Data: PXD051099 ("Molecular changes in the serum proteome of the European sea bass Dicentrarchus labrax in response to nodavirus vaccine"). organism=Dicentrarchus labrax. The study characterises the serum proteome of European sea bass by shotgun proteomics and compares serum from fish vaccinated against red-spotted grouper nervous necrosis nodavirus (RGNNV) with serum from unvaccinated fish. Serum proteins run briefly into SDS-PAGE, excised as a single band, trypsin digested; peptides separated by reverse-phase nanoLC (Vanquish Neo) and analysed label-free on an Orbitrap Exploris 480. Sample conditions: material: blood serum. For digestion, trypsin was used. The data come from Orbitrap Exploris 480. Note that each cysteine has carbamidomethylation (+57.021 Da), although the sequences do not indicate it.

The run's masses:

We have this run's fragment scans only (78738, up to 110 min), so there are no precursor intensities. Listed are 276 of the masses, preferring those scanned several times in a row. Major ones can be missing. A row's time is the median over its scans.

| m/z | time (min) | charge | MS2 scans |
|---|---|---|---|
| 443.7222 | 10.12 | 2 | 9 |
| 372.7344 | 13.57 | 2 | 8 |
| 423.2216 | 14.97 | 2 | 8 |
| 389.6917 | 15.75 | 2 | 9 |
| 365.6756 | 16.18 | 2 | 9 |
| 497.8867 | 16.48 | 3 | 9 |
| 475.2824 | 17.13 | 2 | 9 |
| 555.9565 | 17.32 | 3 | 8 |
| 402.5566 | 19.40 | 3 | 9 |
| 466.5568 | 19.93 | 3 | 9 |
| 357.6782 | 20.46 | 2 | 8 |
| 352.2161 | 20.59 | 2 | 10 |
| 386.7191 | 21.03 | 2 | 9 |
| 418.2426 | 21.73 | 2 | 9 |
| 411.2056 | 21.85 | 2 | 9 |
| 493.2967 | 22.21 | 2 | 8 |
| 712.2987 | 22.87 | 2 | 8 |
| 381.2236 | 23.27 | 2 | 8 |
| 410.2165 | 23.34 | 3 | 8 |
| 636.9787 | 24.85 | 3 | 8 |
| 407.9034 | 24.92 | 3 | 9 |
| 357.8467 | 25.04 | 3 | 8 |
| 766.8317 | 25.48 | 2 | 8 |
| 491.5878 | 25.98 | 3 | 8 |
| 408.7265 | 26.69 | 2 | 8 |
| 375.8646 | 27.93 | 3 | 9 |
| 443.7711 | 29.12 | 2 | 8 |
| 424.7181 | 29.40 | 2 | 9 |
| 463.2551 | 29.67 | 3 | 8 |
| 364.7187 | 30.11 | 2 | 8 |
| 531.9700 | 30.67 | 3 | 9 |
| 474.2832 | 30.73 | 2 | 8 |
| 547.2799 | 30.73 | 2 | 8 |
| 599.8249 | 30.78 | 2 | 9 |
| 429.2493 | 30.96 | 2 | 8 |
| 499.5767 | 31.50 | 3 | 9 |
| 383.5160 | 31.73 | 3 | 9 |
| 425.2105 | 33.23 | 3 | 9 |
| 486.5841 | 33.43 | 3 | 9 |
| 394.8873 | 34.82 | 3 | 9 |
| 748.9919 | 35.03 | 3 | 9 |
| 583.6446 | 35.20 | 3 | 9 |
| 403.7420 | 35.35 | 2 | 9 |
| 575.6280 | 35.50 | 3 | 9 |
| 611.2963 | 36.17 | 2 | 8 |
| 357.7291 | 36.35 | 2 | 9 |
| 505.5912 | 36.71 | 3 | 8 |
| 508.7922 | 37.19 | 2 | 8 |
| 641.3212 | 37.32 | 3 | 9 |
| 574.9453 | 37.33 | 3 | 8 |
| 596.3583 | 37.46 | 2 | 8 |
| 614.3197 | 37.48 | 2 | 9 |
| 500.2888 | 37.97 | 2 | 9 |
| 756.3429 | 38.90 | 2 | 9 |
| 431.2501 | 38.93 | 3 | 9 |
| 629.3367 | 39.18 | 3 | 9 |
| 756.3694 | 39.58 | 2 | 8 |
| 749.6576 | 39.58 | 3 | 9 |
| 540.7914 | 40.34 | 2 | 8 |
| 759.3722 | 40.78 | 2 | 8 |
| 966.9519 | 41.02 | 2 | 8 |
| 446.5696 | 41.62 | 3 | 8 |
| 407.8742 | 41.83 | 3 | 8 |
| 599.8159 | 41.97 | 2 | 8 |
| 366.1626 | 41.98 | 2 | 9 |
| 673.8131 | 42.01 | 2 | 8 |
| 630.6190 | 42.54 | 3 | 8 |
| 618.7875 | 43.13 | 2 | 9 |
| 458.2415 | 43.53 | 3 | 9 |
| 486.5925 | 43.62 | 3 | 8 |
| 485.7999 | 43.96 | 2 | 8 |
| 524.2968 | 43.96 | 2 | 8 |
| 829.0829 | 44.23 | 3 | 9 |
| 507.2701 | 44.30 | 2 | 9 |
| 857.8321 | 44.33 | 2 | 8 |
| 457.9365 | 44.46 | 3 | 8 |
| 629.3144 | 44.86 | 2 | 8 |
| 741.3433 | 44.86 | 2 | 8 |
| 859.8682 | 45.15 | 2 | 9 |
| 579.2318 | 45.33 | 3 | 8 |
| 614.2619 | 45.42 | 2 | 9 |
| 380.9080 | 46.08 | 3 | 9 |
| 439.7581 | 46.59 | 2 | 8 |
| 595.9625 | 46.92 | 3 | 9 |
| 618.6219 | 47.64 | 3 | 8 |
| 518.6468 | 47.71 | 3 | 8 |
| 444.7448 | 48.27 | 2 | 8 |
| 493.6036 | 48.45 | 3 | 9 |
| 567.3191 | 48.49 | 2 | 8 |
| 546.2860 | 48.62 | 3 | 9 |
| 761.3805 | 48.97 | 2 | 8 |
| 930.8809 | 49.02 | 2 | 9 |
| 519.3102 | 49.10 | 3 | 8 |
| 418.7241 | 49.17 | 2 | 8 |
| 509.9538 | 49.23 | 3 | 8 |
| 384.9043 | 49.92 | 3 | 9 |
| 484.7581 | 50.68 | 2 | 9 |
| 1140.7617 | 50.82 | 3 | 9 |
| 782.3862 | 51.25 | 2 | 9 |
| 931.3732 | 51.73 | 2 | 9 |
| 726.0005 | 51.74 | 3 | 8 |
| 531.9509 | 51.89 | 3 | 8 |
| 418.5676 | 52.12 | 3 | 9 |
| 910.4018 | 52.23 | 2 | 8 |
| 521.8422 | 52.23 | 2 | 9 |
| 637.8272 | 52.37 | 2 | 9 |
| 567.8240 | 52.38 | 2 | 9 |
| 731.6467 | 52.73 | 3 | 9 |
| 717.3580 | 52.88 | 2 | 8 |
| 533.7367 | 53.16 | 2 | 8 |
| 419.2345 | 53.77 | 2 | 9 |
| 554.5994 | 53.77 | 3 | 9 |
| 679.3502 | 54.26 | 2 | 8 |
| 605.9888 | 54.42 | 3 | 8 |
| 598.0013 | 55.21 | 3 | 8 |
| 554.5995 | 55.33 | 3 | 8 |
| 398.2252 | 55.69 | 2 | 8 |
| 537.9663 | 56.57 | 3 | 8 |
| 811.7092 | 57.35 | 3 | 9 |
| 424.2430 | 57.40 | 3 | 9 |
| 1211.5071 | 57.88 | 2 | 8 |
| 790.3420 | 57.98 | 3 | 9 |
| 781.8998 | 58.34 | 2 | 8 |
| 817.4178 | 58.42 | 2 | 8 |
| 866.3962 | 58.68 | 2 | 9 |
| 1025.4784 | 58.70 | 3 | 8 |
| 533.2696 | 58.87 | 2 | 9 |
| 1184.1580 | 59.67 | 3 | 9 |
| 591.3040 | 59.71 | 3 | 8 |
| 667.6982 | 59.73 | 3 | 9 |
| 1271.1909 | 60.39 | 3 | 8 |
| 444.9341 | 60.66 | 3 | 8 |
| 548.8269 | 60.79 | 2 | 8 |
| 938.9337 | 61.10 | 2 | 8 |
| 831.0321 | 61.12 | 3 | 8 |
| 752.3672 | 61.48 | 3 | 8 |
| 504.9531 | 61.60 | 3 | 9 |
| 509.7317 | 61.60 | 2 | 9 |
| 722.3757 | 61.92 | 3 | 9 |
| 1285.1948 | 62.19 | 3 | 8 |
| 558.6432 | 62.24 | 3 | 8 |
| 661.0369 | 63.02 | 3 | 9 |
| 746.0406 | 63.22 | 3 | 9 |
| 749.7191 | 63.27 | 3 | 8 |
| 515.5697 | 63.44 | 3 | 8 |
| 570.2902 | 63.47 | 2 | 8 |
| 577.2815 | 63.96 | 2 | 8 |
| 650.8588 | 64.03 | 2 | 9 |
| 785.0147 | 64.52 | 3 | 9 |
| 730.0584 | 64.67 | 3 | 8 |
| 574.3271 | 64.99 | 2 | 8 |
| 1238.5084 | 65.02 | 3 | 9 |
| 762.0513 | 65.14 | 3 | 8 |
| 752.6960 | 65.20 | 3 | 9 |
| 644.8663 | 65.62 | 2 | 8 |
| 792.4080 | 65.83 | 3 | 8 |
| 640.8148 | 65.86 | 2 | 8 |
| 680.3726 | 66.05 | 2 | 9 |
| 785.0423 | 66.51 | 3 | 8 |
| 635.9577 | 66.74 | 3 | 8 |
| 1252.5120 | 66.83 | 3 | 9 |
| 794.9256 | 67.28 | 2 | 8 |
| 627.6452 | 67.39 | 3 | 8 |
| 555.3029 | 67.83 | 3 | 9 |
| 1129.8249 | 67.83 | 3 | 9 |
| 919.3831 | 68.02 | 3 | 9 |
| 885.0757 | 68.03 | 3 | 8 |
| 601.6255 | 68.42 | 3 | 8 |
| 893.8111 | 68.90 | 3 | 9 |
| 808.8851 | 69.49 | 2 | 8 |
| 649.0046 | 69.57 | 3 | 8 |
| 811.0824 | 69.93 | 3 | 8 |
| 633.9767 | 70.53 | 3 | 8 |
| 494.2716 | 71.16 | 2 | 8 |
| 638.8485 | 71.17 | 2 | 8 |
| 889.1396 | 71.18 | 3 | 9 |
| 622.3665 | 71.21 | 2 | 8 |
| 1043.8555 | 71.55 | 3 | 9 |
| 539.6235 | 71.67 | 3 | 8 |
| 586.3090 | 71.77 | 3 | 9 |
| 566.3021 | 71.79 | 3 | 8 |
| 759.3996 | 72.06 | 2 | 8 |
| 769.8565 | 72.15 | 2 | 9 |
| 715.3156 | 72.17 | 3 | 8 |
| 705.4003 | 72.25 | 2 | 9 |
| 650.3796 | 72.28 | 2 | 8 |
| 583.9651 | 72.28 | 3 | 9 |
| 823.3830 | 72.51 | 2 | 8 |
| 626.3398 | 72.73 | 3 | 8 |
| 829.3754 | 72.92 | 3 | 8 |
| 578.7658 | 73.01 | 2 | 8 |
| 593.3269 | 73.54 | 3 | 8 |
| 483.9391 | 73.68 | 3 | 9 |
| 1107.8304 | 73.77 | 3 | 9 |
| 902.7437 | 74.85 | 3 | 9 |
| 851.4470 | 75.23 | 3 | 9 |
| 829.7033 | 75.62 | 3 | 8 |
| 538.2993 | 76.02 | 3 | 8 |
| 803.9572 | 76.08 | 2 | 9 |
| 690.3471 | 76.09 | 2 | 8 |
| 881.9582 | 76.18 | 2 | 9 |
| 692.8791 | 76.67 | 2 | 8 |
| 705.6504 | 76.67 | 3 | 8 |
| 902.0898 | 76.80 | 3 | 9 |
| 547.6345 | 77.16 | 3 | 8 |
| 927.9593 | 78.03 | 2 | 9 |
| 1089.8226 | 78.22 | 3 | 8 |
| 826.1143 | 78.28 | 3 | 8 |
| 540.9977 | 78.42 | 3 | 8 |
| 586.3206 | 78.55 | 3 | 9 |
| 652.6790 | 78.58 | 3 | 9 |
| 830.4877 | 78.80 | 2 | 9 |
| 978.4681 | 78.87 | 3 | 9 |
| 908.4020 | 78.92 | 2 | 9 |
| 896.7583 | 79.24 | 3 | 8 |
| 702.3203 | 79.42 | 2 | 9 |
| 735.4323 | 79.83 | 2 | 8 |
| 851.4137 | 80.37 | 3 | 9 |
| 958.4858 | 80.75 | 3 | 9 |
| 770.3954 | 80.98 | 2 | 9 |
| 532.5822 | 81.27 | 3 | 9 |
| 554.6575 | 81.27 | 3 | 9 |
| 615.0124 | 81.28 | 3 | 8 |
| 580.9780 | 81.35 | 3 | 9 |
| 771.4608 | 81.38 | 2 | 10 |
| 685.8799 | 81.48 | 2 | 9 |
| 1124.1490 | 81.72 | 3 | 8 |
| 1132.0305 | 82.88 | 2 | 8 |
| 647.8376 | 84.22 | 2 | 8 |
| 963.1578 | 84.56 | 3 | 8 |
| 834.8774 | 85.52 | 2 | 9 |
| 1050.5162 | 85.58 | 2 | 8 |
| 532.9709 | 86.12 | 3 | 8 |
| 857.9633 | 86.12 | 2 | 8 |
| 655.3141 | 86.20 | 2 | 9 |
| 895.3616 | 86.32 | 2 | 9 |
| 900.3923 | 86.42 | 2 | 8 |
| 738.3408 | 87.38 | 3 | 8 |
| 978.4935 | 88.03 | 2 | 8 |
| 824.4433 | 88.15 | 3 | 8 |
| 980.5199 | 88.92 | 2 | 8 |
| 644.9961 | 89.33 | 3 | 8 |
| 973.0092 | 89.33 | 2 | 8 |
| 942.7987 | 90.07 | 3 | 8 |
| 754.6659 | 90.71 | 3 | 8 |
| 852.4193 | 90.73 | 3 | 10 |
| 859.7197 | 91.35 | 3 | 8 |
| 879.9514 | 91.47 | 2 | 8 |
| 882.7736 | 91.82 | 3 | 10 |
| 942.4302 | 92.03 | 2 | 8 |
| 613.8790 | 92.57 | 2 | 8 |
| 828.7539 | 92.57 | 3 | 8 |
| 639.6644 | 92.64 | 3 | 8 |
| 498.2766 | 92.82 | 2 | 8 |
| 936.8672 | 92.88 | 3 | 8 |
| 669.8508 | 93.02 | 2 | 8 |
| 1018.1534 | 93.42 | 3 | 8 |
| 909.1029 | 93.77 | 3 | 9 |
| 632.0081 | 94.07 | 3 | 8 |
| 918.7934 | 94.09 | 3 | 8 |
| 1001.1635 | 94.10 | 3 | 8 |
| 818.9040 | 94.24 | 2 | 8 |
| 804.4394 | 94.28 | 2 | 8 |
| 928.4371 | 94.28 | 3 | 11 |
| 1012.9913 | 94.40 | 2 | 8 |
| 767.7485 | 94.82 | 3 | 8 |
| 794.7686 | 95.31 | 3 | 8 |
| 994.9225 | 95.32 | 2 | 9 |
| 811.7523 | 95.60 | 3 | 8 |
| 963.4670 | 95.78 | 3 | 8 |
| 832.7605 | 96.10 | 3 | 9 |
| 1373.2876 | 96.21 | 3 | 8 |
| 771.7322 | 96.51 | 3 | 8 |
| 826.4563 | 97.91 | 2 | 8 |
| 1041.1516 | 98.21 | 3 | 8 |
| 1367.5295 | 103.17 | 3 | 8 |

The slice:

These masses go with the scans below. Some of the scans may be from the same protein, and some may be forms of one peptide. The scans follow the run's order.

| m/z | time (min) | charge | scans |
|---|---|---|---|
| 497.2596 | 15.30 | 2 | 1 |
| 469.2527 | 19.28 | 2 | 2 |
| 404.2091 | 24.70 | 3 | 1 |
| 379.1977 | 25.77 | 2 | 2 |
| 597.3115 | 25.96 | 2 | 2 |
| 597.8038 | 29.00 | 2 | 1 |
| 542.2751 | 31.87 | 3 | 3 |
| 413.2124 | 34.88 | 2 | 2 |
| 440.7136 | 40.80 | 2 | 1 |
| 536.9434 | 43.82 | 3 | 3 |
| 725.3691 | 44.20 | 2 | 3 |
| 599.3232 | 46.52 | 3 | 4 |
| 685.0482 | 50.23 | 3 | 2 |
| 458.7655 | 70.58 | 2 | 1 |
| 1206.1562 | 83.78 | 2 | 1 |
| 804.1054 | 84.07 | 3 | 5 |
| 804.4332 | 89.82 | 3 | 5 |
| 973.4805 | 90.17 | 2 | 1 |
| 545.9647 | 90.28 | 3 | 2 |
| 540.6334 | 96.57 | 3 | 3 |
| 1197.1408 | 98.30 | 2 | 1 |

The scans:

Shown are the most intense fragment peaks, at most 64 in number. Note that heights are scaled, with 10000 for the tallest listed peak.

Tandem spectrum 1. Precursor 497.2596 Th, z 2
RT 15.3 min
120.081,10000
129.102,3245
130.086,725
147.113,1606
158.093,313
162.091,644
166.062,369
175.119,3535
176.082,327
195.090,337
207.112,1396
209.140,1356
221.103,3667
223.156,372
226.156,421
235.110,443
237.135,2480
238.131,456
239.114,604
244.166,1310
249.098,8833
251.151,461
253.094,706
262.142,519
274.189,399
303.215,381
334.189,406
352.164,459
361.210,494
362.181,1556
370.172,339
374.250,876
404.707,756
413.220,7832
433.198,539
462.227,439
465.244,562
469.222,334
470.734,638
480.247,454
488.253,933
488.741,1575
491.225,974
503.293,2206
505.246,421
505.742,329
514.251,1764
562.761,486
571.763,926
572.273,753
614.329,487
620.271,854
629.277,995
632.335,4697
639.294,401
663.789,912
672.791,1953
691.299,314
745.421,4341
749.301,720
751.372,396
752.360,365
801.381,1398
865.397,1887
Fragment ions: y1+ at 175.119, y2+ at 303.215, y3+ at 374.250, y4+ at 503.293, y5+ at 632.335, y6+ at 745.421, b2+ at 249.098, b3+ at 362.181, b4+ at 491.225, b5+ at 620.271, b6+ at 691.299, y1-NH3+ at 158.093, y5-H2O+ at 614.329, b7-H2O+ at 801.381, a2+ at 221.103, a3+ at 334.189, p-H2O++ at 488.253, p-NH3++ at 488.741, int(HL-CO) at 223.156, int(HL) at 251.151
Candidate: [Gln->pyro-Glu]-QHLEEAKR 0.99
Protein: Apolipoprotein Ba (apoba, A0A8C4DSJ0)

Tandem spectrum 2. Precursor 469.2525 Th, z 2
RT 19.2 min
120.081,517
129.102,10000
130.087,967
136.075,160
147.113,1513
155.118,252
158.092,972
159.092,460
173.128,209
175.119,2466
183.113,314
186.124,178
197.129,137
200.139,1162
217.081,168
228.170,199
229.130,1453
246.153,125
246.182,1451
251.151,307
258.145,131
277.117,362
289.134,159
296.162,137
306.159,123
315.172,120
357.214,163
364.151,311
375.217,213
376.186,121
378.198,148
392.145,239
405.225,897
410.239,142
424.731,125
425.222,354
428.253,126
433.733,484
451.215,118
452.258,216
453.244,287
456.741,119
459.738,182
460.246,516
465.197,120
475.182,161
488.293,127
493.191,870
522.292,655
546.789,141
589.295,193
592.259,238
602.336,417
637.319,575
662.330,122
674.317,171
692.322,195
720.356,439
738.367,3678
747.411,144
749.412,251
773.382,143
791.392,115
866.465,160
Fragment ions: y1+ at 147.113, y2+ at 246.182, y4+ at 522.292, y5+ at 637.319, y6+ at 738.367, y7+ at 866.465, y7++ at 433.733, b2+ at 200.139, b6+ at 692.322, b7+ at 791.392, y1-H2O+ at 129.102, y1-NH3+ at 130.087, y2-H2O+ at 228.170, y3-H2O+ at 357.214, y6-H2O+ at 720.356, y7-H2O++ at 424.731, y7-NH3++ at 425.222, b2-NH3+ at 183.113, b6-H2O+ at 674.317, b7-H2O+ at 773.382, p-H2O++ at 460.246, int(TDF) at 364.151, int(FEV) at 376.186, int(DFE) at 392.145, int(TDFE) at 493.191, Imm-F at 120.081
Candidate: AKTDFEVK 0.99
Protein: Complement component 5 (A0A8P4K0Z8)

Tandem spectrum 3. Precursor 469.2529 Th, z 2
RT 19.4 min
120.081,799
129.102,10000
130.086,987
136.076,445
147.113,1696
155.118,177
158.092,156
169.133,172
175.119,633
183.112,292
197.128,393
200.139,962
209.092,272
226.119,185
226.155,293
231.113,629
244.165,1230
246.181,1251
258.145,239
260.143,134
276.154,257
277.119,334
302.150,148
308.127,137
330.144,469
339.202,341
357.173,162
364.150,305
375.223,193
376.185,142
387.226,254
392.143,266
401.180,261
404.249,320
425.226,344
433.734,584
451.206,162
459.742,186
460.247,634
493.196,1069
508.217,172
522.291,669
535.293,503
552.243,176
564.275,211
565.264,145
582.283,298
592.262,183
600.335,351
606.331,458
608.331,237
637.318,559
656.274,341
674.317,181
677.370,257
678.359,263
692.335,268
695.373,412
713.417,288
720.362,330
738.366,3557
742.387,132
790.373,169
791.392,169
The same precursor as scan 2 and at about the same time. Recurring here: scan 2's b2+, b7+, y1+, y2+, y4+, y5+, y6+ and y7++.
Fragment ions: y1+ at 147.113, y2+ at 246.181, y3+ at 375.223, y4+ at 522.291, y5+ at 637.318, y6+ at 738.366, y7++ at 433.734, b2+ at 200.139, b7+ at 791.392, y1-H2O+ at 129.102, y1-NH3+ at 130.086, y6-H2O+ at 720.362, b2-NH3+ at 183.112, b6-H2O+ at 674.317, p-H2O++ at 460.247, int(TDF) at 364.150, int(FEV) at 376.185, int(DFE) at 392.143, int(TDFE) at 493.196, Imm-F at 120.081
Candidate: AKTDFEVK 0.99
Protein: Complement component 5 (A0A8P4K0Z8)

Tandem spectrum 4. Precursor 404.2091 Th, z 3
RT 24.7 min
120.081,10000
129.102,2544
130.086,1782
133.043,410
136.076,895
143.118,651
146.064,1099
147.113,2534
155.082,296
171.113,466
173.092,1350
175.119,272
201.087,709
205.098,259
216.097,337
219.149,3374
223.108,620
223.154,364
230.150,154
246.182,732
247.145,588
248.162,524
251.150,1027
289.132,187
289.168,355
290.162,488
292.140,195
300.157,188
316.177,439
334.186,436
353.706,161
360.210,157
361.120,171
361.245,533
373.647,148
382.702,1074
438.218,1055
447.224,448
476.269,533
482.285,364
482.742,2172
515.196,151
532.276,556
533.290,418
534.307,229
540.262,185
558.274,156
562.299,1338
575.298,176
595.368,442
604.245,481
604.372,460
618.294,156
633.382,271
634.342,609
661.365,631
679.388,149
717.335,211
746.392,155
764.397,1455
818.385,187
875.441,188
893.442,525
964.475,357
Fragment ions: y1+ at 147.113, y2+ at 248.162, y3+ at 361.245, y4+ at 476.269, y5+ at 604.372, y6+ at 764.397, y6++ at 382.702, y7+ at 893.442, y8+ at 964.475, y8++ at 482.742, y9++ at 532.276, b2+ at 247.145, b4+ at 447.224, y1-H2O+ at 129.102, y1-NH3+ at 130.086, y2-H2O+ at 230.150, y6-H2O+ at 746.392, y7-H2O++ at 438.218, b6-H2O+ at 717.335, a2+ at 219.149, int(VA-CO) at 143.118, int(VA) at 171.113, int(AE-CO) at 173.092, int(AE) at 201.087, int(CK) at 289.132, int(VAE) at 300.157, int(AEC) at 361.120, Imm-F at 120.081, Imm-C(cam) at 133.043
Candidate: FVAECKDLTK 0.99
Protein: Apolipoprotein Ba (apoba, A0A8C4DSJ0)

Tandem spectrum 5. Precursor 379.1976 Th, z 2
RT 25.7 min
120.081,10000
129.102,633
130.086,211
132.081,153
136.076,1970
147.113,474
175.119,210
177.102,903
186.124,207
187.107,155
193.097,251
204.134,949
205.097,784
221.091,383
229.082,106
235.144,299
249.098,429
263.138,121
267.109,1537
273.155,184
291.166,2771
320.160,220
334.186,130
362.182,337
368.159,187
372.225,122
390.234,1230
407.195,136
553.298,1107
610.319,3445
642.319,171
Fragment ions: y1+ at 147.113, y2+ at 204.134, y3+ at 291.166, y4+ at 390.234, y5+ at 553.298, y6+ at 610.319, b2+ at 205.097, b3+ at 368.159, y1-H2O+ at 129.102, y1-NH3+ at 130.086, y2-H2O+ at 186.124, y2-NH3+ at 187.107, y3-H2O+ at 273.155, y4-H2O+ at 372.225, a2+ at 177.102, int(GY-CO) at 193.097, int(GY) at 221.091, int(YV-CO) at 235.144, int(YV) at 263.138, int(GYV) at 320.160, int(GYVS) at 407.195, Imm-F at 120.081, Imm-Y at 136.076
Candidate: FGYVSGK 0.99
Protein: Complement component 5 (A0A8P4K0Z8)

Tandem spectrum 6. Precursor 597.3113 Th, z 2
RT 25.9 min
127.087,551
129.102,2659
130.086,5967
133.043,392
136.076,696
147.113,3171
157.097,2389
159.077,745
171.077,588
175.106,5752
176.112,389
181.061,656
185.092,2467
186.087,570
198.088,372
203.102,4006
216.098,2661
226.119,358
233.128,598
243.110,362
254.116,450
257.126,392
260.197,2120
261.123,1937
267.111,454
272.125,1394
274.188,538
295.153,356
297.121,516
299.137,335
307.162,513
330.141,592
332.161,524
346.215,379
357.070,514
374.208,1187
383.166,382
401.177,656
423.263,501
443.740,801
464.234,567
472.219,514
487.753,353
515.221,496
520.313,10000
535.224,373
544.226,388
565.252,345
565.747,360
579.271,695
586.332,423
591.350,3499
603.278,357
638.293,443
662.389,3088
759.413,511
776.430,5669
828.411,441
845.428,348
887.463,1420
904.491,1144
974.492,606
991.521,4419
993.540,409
Fragment ions: y1+ at 147.113, y2+ at 260.197, y3+ at 423.263, y4+ at 520.313, y5+ at 591.350, y6+ at 662.389, y7+ at 776.430, y8+ at 904.491, y9+ at 991.521, b2+ at 203.102, b6+ at 603.278, y1-H2O+ at 129.102, y1-NH3+ at 130.086, y8-NH3+ at 887.463, y9-NH3+ at 974.492, y9-NH3++ at 487.753, b2-H2O+ at 185.092, b3-H2O+ at 272.125, a2+ at 175.106, int(NA) at 186.087, int(SQ-H2O) at 198.088, int(SQ) at 216.098, int(PY-CO) at 233.128, int(QN) at 243.110, int(NAA) at 257.126, int(PY) at 261.123, int(SQN) at 330.141, int(APY) at 332.161, int(PYI) at 374.208, int(SQNA) at 401.177, Imm-Y at 136.076, a2+ 13C at 176.112
Candidate: TTSQNAAPYIK 0.99
Protein: Apolipoprotein Ba (apoba, A0A8C4DSJ0)

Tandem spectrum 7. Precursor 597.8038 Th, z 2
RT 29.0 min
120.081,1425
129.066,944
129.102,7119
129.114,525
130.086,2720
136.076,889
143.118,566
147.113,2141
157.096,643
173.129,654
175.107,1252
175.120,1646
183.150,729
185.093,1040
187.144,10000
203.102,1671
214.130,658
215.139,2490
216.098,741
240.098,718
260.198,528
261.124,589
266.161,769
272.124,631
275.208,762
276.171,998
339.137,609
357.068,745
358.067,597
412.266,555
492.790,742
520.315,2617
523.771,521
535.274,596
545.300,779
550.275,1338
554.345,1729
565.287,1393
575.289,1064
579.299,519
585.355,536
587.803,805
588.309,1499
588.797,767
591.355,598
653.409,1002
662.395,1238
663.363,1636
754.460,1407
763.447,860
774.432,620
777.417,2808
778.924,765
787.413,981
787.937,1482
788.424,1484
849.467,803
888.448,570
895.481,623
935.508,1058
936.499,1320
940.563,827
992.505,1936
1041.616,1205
Compared with scan 6, this peptide measures about 0.99 Da heavier. Shared peaks include that scan's b2+, y1+, y2+, y4+, y5+ and y6+. Shifted by that mass: scan 6's y7+ to 777.417, y9+ to 992.505.
Fragment ions: y1+ at 147.113, y2+ at 260.198, y4+ at 520.315, y5+ at 591.355, y6+ at 662.395, y7+ at 777.417, y9+ at 992.505, b2+ at 203.102, y1-H2O+ at 129.102, y1-NH3+ at 130.086, y8-NH3+ at 888.448, b2-H2O+ at 185.093, b3-H2O+ at 272.124, a2+ at 175.107, p-H2O++ at 588.797, Imm-Y at 136.076
Candidate: TTSQN[Deamidated]AAPYIK 0.98
Protein: Apolipoprotein Ba (apoba, A0A8C4DSJ0)

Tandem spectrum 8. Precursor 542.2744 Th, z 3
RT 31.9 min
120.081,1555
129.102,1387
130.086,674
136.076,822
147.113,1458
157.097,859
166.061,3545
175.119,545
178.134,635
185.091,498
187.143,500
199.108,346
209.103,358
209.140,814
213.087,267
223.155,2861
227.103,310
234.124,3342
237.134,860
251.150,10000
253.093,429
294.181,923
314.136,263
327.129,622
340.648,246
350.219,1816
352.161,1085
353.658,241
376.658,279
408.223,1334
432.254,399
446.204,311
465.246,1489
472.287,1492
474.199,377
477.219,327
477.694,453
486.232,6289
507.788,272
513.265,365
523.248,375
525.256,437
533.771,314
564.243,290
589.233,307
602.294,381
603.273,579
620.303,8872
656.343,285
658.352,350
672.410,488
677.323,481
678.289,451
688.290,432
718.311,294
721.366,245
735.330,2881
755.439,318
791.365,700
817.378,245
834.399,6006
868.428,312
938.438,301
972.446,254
Fragment ions: y1+ at 175.119, y4+ at 472.287, y6+ at 672.410, y11++ at 656.343, y13+++ at 513.265, b2+ at 185.091, b3+ at 314.136, b8++ at 477.219, y7-CH4SO+ at 755.439, y9-H2O++ at 533.771, b5-H2O+ at 523.248, a2+ at 157.097
Candidate: SPEINQHM[Oxidation]SIPISR 0.90
Protein: Complement component 5 (A0A8P4K0Z8)

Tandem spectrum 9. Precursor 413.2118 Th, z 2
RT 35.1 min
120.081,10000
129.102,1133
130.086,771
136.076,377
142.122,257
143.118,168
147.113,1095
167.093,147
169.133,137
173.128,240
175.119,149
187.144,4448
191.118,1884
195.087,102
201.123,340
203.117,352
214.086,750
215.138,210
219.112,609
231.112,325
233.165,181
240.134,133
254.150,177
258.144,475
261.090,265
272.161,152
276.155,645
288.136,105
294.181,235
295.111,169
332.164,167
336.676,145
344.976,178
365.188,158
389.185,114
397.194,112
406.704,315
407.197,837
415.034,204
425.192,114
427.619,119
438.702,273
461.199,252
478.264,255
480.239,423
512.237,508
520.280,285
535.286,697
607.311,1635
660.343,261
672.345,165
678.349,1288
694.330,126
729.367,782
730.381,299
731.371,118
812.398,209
Fragment ions: y1+ at 147.113, y2+ at 276.155, y3+ at 407.197, y4+ at 520.280, y5+ at 607.311, y6+ at 678.349, b2+ at 219.112, y1-H2O+ at 129.102, y1-NH3+ at 130.086, y2-H2O+ at 258.144, y3-H2O+ at 389.185, y6-H2O+ at 660.343, b3-H2O+ at 288.136, a2+ at 191.118, int(SL-CO) at 173.128, int(SL) at 201.123, int(ASL-H2O) at 254.150, int(ME) at 261.090, int(ASL) at 272.161, int(SLM) at 332.164, Imm-F at 120.081
Candidate: FASLMEK 0.99
Protein: Apolipoprotein Ba (apoba, A0A8C4DSJ0)
Probably co-isolated: TIFM[Oxidation]GHGPSFK (3+), giving b2+ at 215.138, y2+ at 294.181, y4+ at 478.264, y5+ at 535.286, y6+ at 672.345, y7+ at 729.367

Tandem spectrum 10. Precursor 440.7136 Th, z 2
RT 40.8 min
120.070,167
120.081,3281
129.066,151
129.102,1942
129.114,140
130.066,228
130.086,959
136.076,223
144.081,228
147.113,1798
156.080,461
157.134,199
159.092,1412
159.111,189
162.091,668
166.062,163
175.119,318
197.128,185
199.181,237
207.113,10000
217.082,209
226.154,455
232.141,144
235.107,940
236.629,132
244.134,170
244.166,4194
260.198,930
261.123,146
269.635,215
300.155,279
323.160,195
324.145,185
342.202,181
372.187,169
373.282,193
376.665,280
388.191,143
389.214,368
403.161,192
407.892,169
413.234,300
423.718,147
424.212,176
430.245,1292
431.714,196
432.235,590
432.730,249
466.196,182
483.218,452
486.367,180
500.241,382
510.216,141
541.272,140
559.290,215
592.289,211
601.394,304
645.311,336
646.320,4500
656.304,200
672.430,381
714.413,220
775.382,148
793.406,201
Fragment ions: y1+ at 147.113, y2+ at 244.166, y3+ at 430.245, y4+ at 559.290, y5+ at 646.320, b2+ at 235.107, y1-H2O+ at 129.102, y1-NH3+ at 130.086, y2-H2O+ at 226.154, y4-H2O+ at 541.272, y6-H2O+ at 775.382, y6-H2O++ at 388.191, a2+ at 207.113, int(SE) at 217.082, int(SEW) at 403.161, Imm-F at 120.081, Imm-W at 159.092
Candidate: SFSEWPK 0.98
Protein: Apolipoprotein Ba (apoba, A0A8C4DSJ0)
Probably co-isolated: KDQQM[Oxidation]ADLILK (3+), giving y2+ at 260.198, b3+ at 372.187, y3+ at 373.282, y4+ at 486.367, y5+ at 601.394, y6+ at 672.430

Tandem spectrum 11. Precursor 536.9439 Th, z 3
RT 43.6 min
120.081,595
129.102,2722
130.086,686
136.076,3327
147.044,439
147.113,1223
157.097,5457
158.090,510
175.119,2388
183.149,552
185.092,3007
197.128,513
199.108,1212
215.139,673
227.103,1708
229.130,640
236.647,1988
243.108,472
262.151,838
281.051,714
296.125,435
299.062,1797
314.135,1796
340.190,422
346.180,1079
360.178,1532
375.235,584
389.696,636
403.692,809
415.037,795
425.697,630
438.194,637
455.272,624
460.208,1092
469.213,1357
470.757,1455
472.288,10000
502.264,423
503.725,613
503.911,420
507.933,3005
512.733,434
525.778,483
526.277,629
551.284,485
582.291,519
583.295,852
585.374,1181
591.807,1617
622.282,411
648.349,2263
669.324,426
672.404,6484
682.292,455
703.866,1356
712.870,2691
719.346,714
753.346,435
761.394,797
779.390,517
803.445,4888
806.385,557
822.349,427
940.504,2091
Compared with scan 8, the neutral mass is about 15.99 Da lighter. The peaks in common include that scan's b2+, b3+, y1+, y4+ and y6+. Moved by the same mass, divided by the ion's charge: that scan's b8++ to 469.213, y11++ to 648.349, y13+++ to 507.933.
Fragment ions: y1+ at 175.119, y2+ at 262.151, y3+ at 375.235, y4+ at 472.288, y4++ at 236.647, y5+ at 585.374, y6+ at 672.404, y7+ at 803.445, y8+ at 940.504, y8++ at 470.757, y10++ at 591.807, y11++ at 648.349, y12++ at 712.870, y13++ at 761.394, y13+++ at 507.933, b2+ at 185.092, b3+ at 314.135, b6+ at 669.324, b7+ at 806.385, b7++ at 403.692, b8++ at 469.213, b9++ at 512.733, y1-NH3+ at 158.090, y9-H2O++ at 525.778, y9-NH3++ at 526.277, y10-NH3++ at 583.295, y12-H2O++ at 703.866, b3-H2O+ at 296.125, b8-H2O++ at 460.208, b9-H2O++ at 503.725, a2+ at 157.097, int(PE-CO) at 199.108, int(PE) at 227.103, int(NQ) at 243.108, int(PEI) at 340.190, int(PEINQ) at 582.291, int(PEINQH) at 719.346
Candidate: SPEINQHMSIPISR 0.99
Protein: Complement component 5 (A0A8P4K0Z8)

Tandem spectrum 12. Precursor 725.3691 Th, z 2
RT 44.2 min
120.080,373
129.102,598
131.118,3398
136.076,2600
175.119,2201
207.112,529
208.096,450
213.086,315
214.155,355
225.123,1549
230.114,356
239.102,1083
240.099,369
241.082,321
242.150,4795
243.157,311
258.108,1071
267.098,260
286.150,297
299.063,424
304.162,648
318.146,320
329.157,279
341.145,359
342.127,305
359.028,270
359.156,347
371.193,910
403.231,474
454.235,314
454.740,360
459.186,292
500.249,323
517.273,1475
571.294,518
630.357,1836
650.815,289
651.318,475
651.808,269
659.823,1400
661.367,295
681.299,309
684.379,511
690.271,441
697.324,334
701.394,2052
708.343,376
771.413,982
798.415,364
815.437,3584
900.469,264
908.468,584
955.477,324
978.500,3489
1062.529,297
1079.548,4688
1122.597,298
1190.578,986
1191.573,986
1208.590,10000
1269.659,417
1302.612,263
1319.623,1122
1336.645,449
Fragment ions: y1+ at 175.119, y2+ at 304.162, y3+ at 403.231, y4+ at 517.273, y5+ at 630.357, y6+ at 701.394, y7+ at 815.437, y8+ at 978.500, y9+ at 1079.548, y10+ at 1208.590, y11+ at 1336.645, b2+ at 242.150, b3+ at 371.193, y2-H2O+ at 286.150, y4-NH3+ at 500.249, y7-NH3+ at 798.415, y9-NH3+ at 1062.529, y10-H2O+ at 1190.578, y10-NH3+ at 1191.573, y11-NH3+ at 1319.623, y11-H2O++ at 659.823, b2-NH3+ at 225.123, a2+ at 214.155, int(QE-CO) at 230.114, int(QE-H2O) at 240.099, int(QE) at 258.108, int(QET-H2O) at 341.145, int(QET) at 359.156, Imm-Y at 136.076
Candidate: IQETYNALNVER 0.99
Protein: Apolipoprotein Ba (apoba, A0A8C4DSJ0)

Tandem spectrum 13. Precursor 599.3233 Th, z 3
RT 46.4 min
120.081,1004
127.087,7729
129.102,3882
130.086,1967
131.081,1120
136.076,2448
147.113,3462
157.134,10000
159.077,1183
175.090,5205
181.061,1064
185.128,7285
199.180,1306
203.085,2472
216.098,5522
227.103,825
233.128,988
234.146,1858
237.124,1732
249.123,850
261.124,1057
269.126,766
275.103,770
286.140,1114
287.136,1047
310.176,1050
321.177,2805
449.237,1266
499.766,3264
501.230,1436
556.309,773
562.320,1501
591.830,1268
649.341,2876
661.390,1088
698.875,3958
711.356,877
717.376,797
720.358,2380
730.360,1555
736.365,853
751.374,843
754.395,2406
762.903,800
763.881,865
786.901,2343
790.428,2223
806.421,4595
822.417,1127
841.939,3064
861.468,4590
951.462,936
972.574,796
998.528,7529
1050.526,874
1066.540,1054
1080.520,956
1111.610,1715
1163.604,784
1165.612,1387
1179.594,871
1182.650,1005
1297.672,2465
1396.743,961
Fragment ions: y1+ at 147.113, y2+ at 234.146, y3+ at 321.177, y4+ at 449.237, y5+ at 562.320, y6+ at 661.390, y7+ at 790.428, y8+ at 861.468, y9+ at 998.528, y9++ at 499.766, y10+ at 1111.610, y10++ at 556.309, y11+ at 1182.650, y11++ at 591.830, y12+ at 1297.672, y12++ at 649.341, y13+ at 1396.743, y13++ at 698.875, y14++ at 762.903, y15++ at 806.421, y16++ at 841.939, b2+ at 185.128, y1-H2O+ at 129.102, y1-NH3+ at 130.086, y11-NH3+ at 1165.612, y14-NH3++ at 754.395, a2+ at 157.134, int(AS-CO) at 131.081, int(AS) at 159.077, int(SQ) at 216.098, int(ASQ-H2O) at 269.126, int(VDA) at 286.140, int(ASQ) at 287.136
Candidate: IASQVDAIHAEVLQSSK 0.99
Protein: Apolipoprotein Ba (apoba, A0A8C4DSJ0)

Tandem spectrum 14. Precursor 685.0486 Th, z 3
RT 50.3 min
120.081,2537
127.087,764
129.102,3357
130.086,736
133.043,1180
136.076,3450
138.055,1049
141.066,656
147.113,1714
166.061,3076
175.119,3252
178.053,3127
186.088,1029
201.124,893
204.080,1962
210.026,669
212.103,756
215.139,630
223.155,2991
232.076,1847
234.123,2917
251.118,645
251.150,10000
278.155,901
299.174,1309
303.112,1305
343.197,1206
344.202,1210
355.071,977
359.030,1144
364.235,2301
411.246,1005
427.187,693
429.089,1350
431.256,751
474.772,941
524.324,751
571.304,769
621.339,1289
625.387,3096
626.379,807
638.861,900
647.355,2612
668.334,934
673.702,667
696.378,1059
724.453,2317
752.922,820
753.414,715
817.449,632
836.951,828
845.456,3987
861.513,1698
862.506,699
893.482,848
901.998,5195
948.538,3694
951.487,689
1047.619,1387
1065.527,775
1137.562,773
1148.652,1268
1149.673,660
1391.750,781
Fragment ions: y1+ at 175.119, y3+ at 411.246, y4+ at 524.324, y5+ at 625.387, y6+ at 724.453, y7+ at 861.513, y7++ at 431.256, y8+ at 948.538, y8++ at 474.772, y9+ at 1047.619, y10+ at 1148.652, y11++ at 638.861, y12+ at 1391.750, y12++ at 696.378, y13++ at 752.922, y15++ at 845.456, y16++ at 901.998, y17+++ at 647.355, b2+ at 251.150, b3+ at 364.235, y15-NH3++ at 836.951, y16-NH3++ at 893.482, a2+ at 223.155, int(GQ) at 186.088, int(TV) at 201.124, int(TL) at 215.139, int(LGQ) at 299.174
Candidate: LHLGQLDQTVSHVTLHVR 0.99
Protein: Complement component 5 (A0A8P4K0Z8)

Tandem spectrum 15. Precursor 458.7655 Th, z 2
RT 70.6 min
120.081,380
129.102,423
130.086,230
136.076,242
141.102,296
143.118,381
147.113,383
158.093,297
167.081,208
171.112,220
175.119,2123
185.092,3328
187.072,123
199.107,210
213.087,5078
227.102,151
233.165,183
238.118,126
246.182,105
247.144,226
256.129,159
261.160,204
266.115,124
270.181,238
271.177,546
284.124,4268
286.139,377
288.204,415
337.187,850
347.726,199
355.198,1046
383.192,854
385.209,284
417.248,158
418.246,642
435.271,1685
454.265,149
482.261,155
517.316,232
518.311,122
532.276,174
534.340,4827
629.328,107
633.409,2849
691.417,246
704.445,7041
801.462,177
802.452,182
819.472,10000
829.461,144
Fragment ions: y1+ at 175.119, y2+ at 288.204, y3+ at 435.271, y4+ at 534.340, y5+ at 633.409, y6+ at 704.445, y7+ at 819.472, b2+ at 213.087, b3+ at 284.124, b4+ at 383.192, b5+ at 482.261, b6+ at 629.328, y1-NH3+ at 158.093, y2-NH3+ at 271.177, y3-NH3+ at 418.246, y4-NH3+ at 517.316, y7-H2O+ at 801.462, y7-NH3+ at 802.452, b3-H2O+ at 266.115, a2+ at 185.092, a3+ at 256.129, a4+ at 355.198, a5+ at 454.265, int(AV-CO) at 143.118, int(AV) at 171.112, int(DA) at 187.072, int(FL-CO) at 233.165, int(VF) at 247.144, int(FL) at 261.160, int(AVV) at 270.181, int(DAV) at 286.139, int(DAVV) at 385.209, int(AVVF) at 417.248, Imm-F at 120.081
Candidate: PDAVVFLR 0.99
Protein: Complement component 5 (A0A8P4K0Z8)

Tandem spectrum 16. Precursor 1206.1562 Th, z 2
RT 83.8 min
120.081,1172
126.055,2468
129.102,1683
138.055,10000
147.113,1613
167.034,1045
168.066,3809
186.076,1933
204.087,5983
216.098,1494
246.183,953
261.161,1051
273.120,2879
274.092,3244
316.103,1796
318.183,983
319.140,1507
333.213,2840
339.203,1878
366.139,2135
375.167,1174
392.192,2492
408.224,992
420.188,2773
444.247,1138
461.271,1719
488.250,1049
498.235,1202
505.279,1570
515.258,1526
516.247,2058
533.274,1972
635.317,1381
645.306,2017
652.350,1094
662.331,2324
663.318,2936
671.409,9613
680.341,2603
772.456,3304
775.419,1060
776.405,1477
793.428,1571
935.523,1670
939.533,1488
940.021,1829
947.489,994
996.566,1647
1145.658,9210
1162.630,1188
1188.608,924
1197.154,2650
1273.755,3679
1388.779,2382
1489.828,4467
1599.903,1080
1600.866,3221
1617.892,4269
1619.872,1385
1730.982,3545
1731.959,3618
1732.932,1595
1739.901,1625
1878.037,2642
Fragment ions: y1+ at 147.113, y2+ at 246.183, y3+ at 333.213, y4+ at 461.271, y6+ at 671.409, y7+ at 772.456, y8+ at 935.523, y10+ at 1145.658, y11+ at 1273.755, y12+ at 1388.779, y13+ at 1489.828, y14+ at 1617.892, y15+ at 1730.982, y16+ at 1878.037, b2+ at 216.098, b3+ at 273.120, b4+ at 420.188, b5+ at 533.274, b6+ at 680.341, b7+ at 793.428, b15+ at 1739.901, y1-H2O+ at 129.102, y4-NH3+ at 444.247, y14-NH3+ at 1600.866, b5-H2O+ at 515.258, b5-NH3+ at 516.247, b6-H2O+ at 662.331, b6-NH3+ at 663.318, b7-H2O+ at 775.419, b7-NH3+ at 776.405, a4+ at 392.192, a5+ at 505.279, a6+ at 652.350, p-NH3++ at 1197.154, int(FL) at 261.161, int(GFL) at 318.183, int(NGF) at 319.140, int(PLQ) at 339.203, Imm-F at 120.081
Candidate: TNGFLFIQTDKPLYTPLQSVK picked at isotope +1 0.99
Protein: Complement component 5 (A0A8P4K0Z8)

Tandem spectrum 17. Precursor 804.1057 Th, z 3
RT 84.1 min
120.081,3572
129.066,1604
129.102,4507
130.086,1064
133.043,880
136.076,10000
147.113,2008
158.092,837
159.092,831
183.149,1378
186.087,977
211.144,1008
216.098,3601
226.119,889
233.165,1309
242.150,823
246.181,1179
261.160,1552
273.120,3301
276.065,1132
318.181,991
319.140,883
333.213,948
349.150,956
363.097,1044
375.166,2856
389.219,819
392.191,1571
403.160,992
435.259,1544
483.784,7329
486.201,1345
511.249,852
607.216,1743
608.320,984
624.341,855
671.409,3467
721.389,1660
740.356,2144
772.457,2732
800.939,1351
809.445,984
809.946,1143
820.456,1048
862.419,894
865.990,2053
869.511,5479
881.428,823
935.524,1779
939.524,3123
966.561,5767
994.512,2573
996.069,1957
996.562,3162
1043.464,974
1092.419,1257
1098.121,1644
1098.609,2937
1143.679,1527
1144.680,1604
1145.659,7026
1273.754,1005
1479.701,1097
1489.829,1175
Fragment ions: y1+ at 147.113, y2+ at 246.181, y3+ at 333.213, y6+ at 671.409, y7+ at 772.457, y8+ at 935.524, y10+ at 1145.659, y11+ at 1273.754, y13+ at 1489.829, y14++ at 809.445, y15++ at 865.990, y16++ at 939.524, y17++ at 996.069, y19++ at 1098.121, b2+ at 216.098, b3+ at 273.120, y1-H2O+ at 129.102, y1-NH3+ at 130.086, y14-NH3++ at 800.939, b4-NH3+ at 403.160, int(PL-CO) at 183.149, int(PL) at 211.144, int(FL-CO) at 233.165, int(IQ) at 242.150, int(FL) at 261.160, int(GFL) at 318.181, int(NGF) at 319.140, int(FIQ) at 389.219, Imm-F at 120.081, Imm-Y at 136.076, y14++ 13C at 809.946, y17++ 13C at 996.562
Candidate: TNGFLFIQTDKPLYTPLQSVK 0.99
Protein: Complement component 5 (A0A8P4K0Z8)

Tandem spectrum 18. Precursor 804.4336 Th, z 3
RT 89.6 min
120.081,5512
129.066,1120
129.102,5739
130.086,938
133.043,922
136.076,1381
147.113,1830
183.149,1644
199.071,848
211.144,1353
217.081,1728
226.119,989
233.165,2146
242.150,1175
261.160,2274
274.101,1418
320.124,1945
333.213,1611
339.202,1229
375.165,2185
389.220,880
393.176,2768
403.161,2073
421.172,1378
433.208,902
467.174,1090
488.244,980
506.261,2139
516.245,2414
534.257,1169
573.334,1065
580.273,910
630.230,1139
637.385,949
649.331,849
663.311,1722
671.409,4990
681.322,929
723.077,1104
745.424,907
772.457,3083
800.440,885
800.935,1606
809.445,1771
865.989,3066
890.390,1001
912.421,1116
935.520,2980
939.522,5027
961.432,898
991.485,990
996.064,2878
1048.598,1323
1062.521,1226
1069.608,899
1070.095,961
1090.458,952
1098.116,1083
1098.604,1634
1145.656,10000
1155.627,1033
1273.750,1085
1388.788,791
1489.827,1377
Compared with scan 17, the neutral mass is about 0.98 Da heavier. Shared peaks include scan 17's y10+, y11+, y13+, y14++, y15++, y16++, y17++ and y19++. Moved by the same mass: that scan's b2+ to 217.081, b3+ to 274.101.
Fragment ions: y1+ at 147.113, y3+ at 333.213, y6+ at 671.409, y7+ at 772.457, y8+ at 935.520, y9+ at 1048.598, y10+ at 1145.656, y10++ at 573.334, y11+ at 1273.750, y11++ at 637.385, y12+ at 1388.788, y13+ at 1489.827, y13++ at 745.424, y14++ at 809.445, y15++ at 865.989, y16++ at 939.522, y17++ at 996.064, y18++ at 1069.608, y19++ at 1098.116, y20++ at 1155.627, b2+ at 217.081, b3+ at 274.101, b4+ at 421.172, b5+ at 534.257, b6+ at 681.322, y1-H2O+ at 129.102, y1-NH3+ at 130.086, y14-H2O++ at 800.440, y14-NH3++ at 800.935, b2-H2O+ at 199.071, b4-H2O+ at 403.161, b5-H2O+ at 516.245, b6-H2O+ at 663.311, a4+ at 393.176, a5+ at 506.261, int(PL-CO) at 183.149, int(PL) at 211.144, int(FL-CO) at 233.165, int(IQ) at 242.150, int(FL) at 261.160, int(N[Deamidated]GF) at 320.124, int(PLQ) at 339.202, int(FIQ) at 389.220, int(N[Deamidated]GFL) at 433.208, Imm-F at 120.081, Imm-Y at 136.076
Candidate: TN[Deamidated]GFLFIQTDKPLYTPLQSVK 0.98
Protein: Complement component 5 (A0A8P4K0Z8)

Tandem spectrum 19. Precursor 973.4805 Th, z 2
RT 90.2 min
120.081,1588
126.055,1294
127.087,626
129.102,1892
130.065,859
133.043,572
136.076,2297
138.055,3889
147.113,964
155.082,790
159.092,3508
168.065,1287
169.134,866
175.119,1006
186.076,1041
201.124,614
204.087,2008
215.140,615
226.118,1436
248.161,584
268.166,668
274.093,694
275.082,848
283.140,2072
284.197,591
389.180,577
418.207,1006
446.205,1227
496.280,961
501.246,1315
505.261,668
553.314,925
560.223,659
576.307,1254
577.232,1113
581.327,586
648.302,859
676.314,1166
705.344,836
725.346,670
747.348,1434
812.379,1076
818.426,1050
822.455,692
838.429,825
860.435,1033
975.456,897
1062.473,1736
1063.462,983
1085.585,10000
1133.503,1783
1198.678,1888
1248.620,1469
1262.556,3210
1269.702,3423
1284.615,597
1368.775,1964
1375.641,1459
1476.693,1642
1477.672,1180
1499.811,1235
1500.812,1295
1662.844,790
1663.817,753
Fragment ions: y1+ at 147.113, y2+ at 248.161, y4+ at 496.280, y6+ at 725.346, y7+ at 812.379, y9+ at 1062.473, y10+ at 1133.503, y11+ at 1262.556, y12+ at 1375.641, y13+ at 1476.693, b3+ at 284.197, y1-H2O+ at 129.102, b5-H2O+ at 553.314, Imm-F at 120.081, Imm-Y at 136.076, Imm-W at 159.092
Candidate: LGIWTIEASYSNDFTTK 0.99
Protein: Complement component 5 (A0A8P4K0Z8)

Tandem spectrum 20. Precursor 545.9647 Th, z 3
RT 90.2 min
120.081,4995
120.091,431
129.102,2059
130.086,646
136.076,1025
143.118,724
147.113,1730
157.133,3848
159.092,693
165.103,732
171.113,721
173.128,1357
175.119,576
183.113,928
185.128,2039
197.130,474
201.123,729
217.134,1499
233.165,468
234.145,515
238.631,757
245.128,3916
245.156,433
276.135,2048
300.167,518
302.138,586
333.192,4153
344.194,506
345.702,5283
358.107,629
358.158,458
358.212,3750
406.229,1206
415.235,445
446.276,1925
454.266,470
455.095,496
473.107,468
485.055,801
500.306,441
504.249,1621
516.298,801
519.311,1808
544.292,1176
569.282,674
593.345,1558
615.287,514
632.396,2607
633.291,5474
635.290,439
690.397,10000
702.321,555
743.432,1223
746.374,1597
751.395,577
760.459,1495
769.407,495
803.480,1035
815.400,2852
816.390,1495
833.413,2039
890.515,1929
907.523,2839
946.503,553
Fragment ions: y1+ at 147.113, y2+ at 333.192, y3+ at 446.276, y4+ at 593.345, y5+ at 690.397, y5++ at 345.702, y6+ at 803.480, y7+ at 890.515, b2+ at 276.135, b4+ at 504.249, b5+ at 633.291, b6+ at 746.374, b7+ at 833.413, y1-H2O+ at 129.102, y1-NH3+ at 130.086, b5-H2O+ at 615.287, b7-CH4SO+ at 769.407, b7-H2O+ at 815.400, int(IS-CO) at 173.128, int(IS-H2O) at 183.113, int(IS) at 201.123, int(PF-CO) at 217.134, int(PF) at 245.128, int(DIE) at 358.158, int(LPF) at 358.212, int(PFLW) at 544.292, Imm-F at 120.081, Imm-W at 159.092
Candidate: KM[Oxidation]DIEISLPFLWK 0.99
Protein: Apolipoprotein Ba (apoba, A0A8C4DSJ0)

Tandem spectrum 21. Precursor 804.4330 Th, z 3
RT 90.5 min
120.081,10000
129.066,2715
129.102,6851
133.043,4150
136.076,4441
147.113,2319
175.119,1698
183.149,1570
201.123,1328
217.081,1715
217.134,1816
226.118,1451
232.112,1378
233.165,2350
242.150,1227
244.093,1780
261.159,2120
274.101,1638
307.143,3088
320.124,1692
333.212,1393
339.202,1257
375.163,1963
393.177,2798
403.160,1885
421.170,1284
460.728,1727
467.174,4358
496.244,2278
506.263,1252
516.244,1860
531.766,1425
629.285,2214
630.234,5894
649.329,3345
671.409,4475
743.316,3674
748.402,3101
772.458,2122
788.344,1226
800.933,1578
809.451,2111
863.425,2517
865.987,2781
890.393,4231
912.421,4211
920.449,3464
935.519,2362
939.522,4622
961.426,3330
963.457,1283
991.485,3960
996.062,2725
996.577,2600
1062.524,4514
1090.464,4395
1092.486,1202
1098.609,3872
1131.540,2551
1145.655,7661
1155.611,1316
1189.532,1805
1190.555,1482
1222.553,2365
Same precursor as scan 18. Recurring here: scan 18's y7+, y8+, y10+, y14++, y15++, y16++, y17++ and y20++.
Fragment ions: y1+ at 147.113, y3+ at 333.212, y6+ at 671.409, y7+ at 772.458, y8+ at 935.519, y10+ at 1145.655, y14++ at 809.451, y15++ at 865.987, y16++ at 939.522, y17++ at 996.062, y20++ at 1155.611, b2+ at 217.081, b3+ at 274.101, b4+ at 421.170, y1-H2O+ at 129.102, y14-NH3++ at 800.933, b4-H2O+ at 403.160, b5-H2O+ at 516.244, a4+ at 393.177, int(N[Deamidated]GF) at 320.124, int(PLQ) at 339.202, Imm-F at 120.081, Imm-Y at 136.076
Candidate: TN[Deamidated]GFLFIQTDKPLYTPLQSVK 0.98
Protein: Complement component 5 (A0A8P4K0Z8)

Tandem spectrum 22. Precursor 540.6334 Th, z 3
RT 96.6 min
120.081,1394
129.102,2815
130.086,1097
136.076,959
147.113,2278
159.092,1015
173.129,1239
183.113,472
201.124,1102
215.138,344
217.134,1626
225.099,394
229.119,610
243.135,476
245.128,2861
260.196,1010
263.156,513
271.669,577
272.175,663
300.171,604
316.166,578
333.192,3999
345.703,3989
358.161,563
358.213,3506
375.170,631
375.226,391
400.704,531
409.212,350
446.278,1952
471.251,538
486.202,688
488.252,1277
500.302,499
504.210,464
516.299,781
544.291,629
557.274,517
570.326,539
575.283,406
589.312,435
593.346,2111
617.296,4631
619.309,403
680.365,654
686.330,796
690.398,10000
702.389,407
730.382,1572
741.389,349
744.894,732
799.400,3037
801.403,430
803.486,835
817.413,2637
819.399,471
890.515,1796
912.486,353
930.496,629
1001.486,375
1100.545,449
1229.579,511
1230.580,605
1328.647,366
Against scan 20, the neutral mass is about 15.99 Da lighter. Recurring here: scan 20's y1+, y2+, y3+, y4+, y5+, y5++, y6+ and y7+. Shifted by that mass: scan 20's b4+ to 488.252, b5+ to 617.296, b6+ to 730.382, b7+ to 817.413.
Fragment ions: y1+ at 147.113, y2+ at 333.192, y3+ at 446.278, y4+ at 593.346, y5+ at 690.398, y5++ at 345.703, y6+ at 803.486, y7+ at 890.515, b3+ at 375.170, b4+ at 488.252, b5+ at 617.296, b6+ at 730.382, b7+ at 817.413, b7++ at 409.212, b8+ at 930.496, y1-H2O+ at 129.102, y1-NH3+ at 130.086, y2-NH3+ at 316.166, b7-H2O+ at 799.400, b8-H2O+ at 912.486, a6+ at 702.389, int(IS-CO) at 173.129, int(IS-H2O) at 183.113, int(IS) at 201.124, int(IE-CO) at 215.138, int(PF-CO) at 217.134, int(DI) at 229.119, int(IE) at 243.135, int(PF) at 245.128, int(LW-CO) at 272.175, int(LW) at 300.171, int(DIE) at 358.161, int(LPF) at 358.213, int(PFLW) at 544.291, Imm-F at 120.081, Imm-W at 159.092
Candidate: KMDIEISLPFLWK 0.99
Protein: Apolipoprotein Ba (apoba, A0A8C4DSJ0)

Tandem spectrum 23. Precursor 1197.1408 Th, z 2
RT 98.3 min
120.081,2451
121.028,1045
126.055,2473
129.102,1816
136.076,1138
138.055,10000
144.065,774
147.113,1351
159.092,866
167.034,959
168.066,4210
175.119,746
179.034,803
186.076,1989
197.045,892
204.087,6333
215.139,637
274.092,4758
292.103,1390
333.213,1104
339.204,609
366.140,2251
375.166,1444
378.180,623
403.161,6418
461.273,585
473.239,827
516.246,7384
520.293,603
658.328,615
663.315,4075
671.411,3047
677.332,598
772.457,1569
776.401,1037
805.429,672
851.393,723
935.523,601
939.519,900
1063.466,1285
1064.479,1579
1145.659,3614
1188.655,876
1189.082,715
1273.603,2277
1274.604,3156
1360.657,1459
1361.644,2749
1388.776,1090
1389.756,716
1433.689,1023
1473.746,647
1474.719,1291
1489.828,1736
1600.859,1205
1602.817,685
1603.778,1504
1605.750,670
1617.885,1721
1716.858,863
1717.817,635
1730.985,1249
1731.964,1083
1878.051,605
Relative to scan 17, the neutral mass is about 17.03 Da lighter. Recurring here: scan 17's y1+, y3+, y6+, y7+, y8+, y10+, y13+ and y16++.
Fragment ions: y1+ at 147.113, y3+ at 333.213, y4+ at 461.273, y6+ at 671.411, y7+ at 772.457, y8+ at 935.523, y10+ at 1145.659, y12+ at 1388.776, y13+ at 1489.828, y14+ at 1617.885, y15+ at 1730.985, y16+ at 1878.051, y16++ at 939.519, b4+ at 403.161, b5+ at 516.246, b6+ at 663.315, b7+ at 776.401, y1-H2O+ at 129.102, y14-NH3+ at 1600.859, a4+ at 375.166, int(PLQ) at 339.204, int(QTDK) at 473.239, Imm-F at 120.081, Imm-Y at 136.076
Candidate: TN[Ammonia-loss]GFLFIQTDKPLYTPLQSVK 0.70
Protein: Complement component 5 (A0A8P4K0Z8), if the peptide is right

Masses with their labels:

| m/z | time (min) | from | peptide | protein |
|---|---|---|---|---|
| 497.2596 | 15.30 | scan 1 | [Gln->pyro-Glu]-QHLEEAKR | apoba |
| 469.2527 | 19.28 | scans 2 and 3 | AKTDFEVK | Complement component 5 (A0A8P4K0Z8) |
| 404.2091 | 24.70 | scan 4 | FVAECKDLTK | apoba |
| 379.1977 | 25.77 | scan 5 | FGYVSGK | Complement component 5 (A0A8P4K0Z8) |
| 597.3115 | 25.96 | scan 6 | TTSQNAAPYIK | apoba |
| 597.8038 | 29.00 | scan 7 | TTSQN[Deamidated]AAPYIK | apoba |
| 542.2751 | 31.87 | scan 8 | SPEINQHM[Oxidation]SIPISR | Complement component 5 (A0A8P4K0Z8) |
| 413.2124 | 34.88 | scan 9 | FASLMEK | apoba |
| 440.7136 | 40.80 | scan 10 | SFSEWPK | apoba |
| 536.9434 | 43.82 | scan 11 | SPEINQHMSIPISR | Complement component 5 (A0A8P4K0Z8) |
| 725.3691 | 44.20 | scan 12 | IQETYNALNVER | apoba |
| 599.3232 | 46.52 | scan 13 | IASQVDAIHAEVLQSSK | apoba |
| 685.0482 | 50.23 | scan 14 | LHLGQLDQTVSHVTLHVR | Complement component 5 (A0A8P4K0Z8) |
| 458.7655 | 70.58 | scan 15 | PDAVVFLR | Complement component 5 (A0A8P4K0Z8) |
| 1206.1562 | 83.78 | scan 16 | TNGFLFIQTDKPLYTPLQSVK picked at isotope +1 | Complement component 5 (A0A8P4K0Z8) |
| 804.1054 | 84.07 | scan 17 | TNGFLFIQTDKPLYTPLQSVK | Complement component 5 (A0A8P4K0Z8) |
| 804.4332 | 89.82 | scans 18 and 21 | TN[Deamidated]GFLFIQTDKPLYTPLQSVK | Complement component 5 (A0A8P4K0Z8) |
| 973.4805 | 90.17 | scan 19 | LGIWTIEASYSNDFTTK | Complement component 5 (A0A8P4K0Z8) |
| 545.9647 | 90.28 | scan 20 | KM[Oxidation]DIEISLPFLWK | apoba |
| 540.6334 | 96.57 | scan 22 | KMDIEISLPFLWK | apoba |
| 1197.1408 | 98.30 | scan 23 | TN[Ammonia-loss]GFLFIQTDKPLYTPLQSVK (uncertain) | Complement component 5 (A0A8P4K0Z8), if the peptide is right |

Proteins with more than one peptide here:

- Scans 1, 4, 6, 7, 9, 10, 12, 13, 20 and 22: 8 peptides of Apolipoprotein Ba (apoba, A0A8C4DSJ0). These scans cover residues 4212-4218, 4297-4331, 4334-4345, 4374-4384 and 4389-4408 of its 4412 residues.
- Scans 2, 3, 5, 8, 11, 14, 15, 16, 17, 18, 19 and 21: 7 peptides of Complement component 5 (A0A8P4K0Z8). These scans cover residues 128-180, 236-260 and 301-315 of its 1730 residues. Scan 23 may belong here too.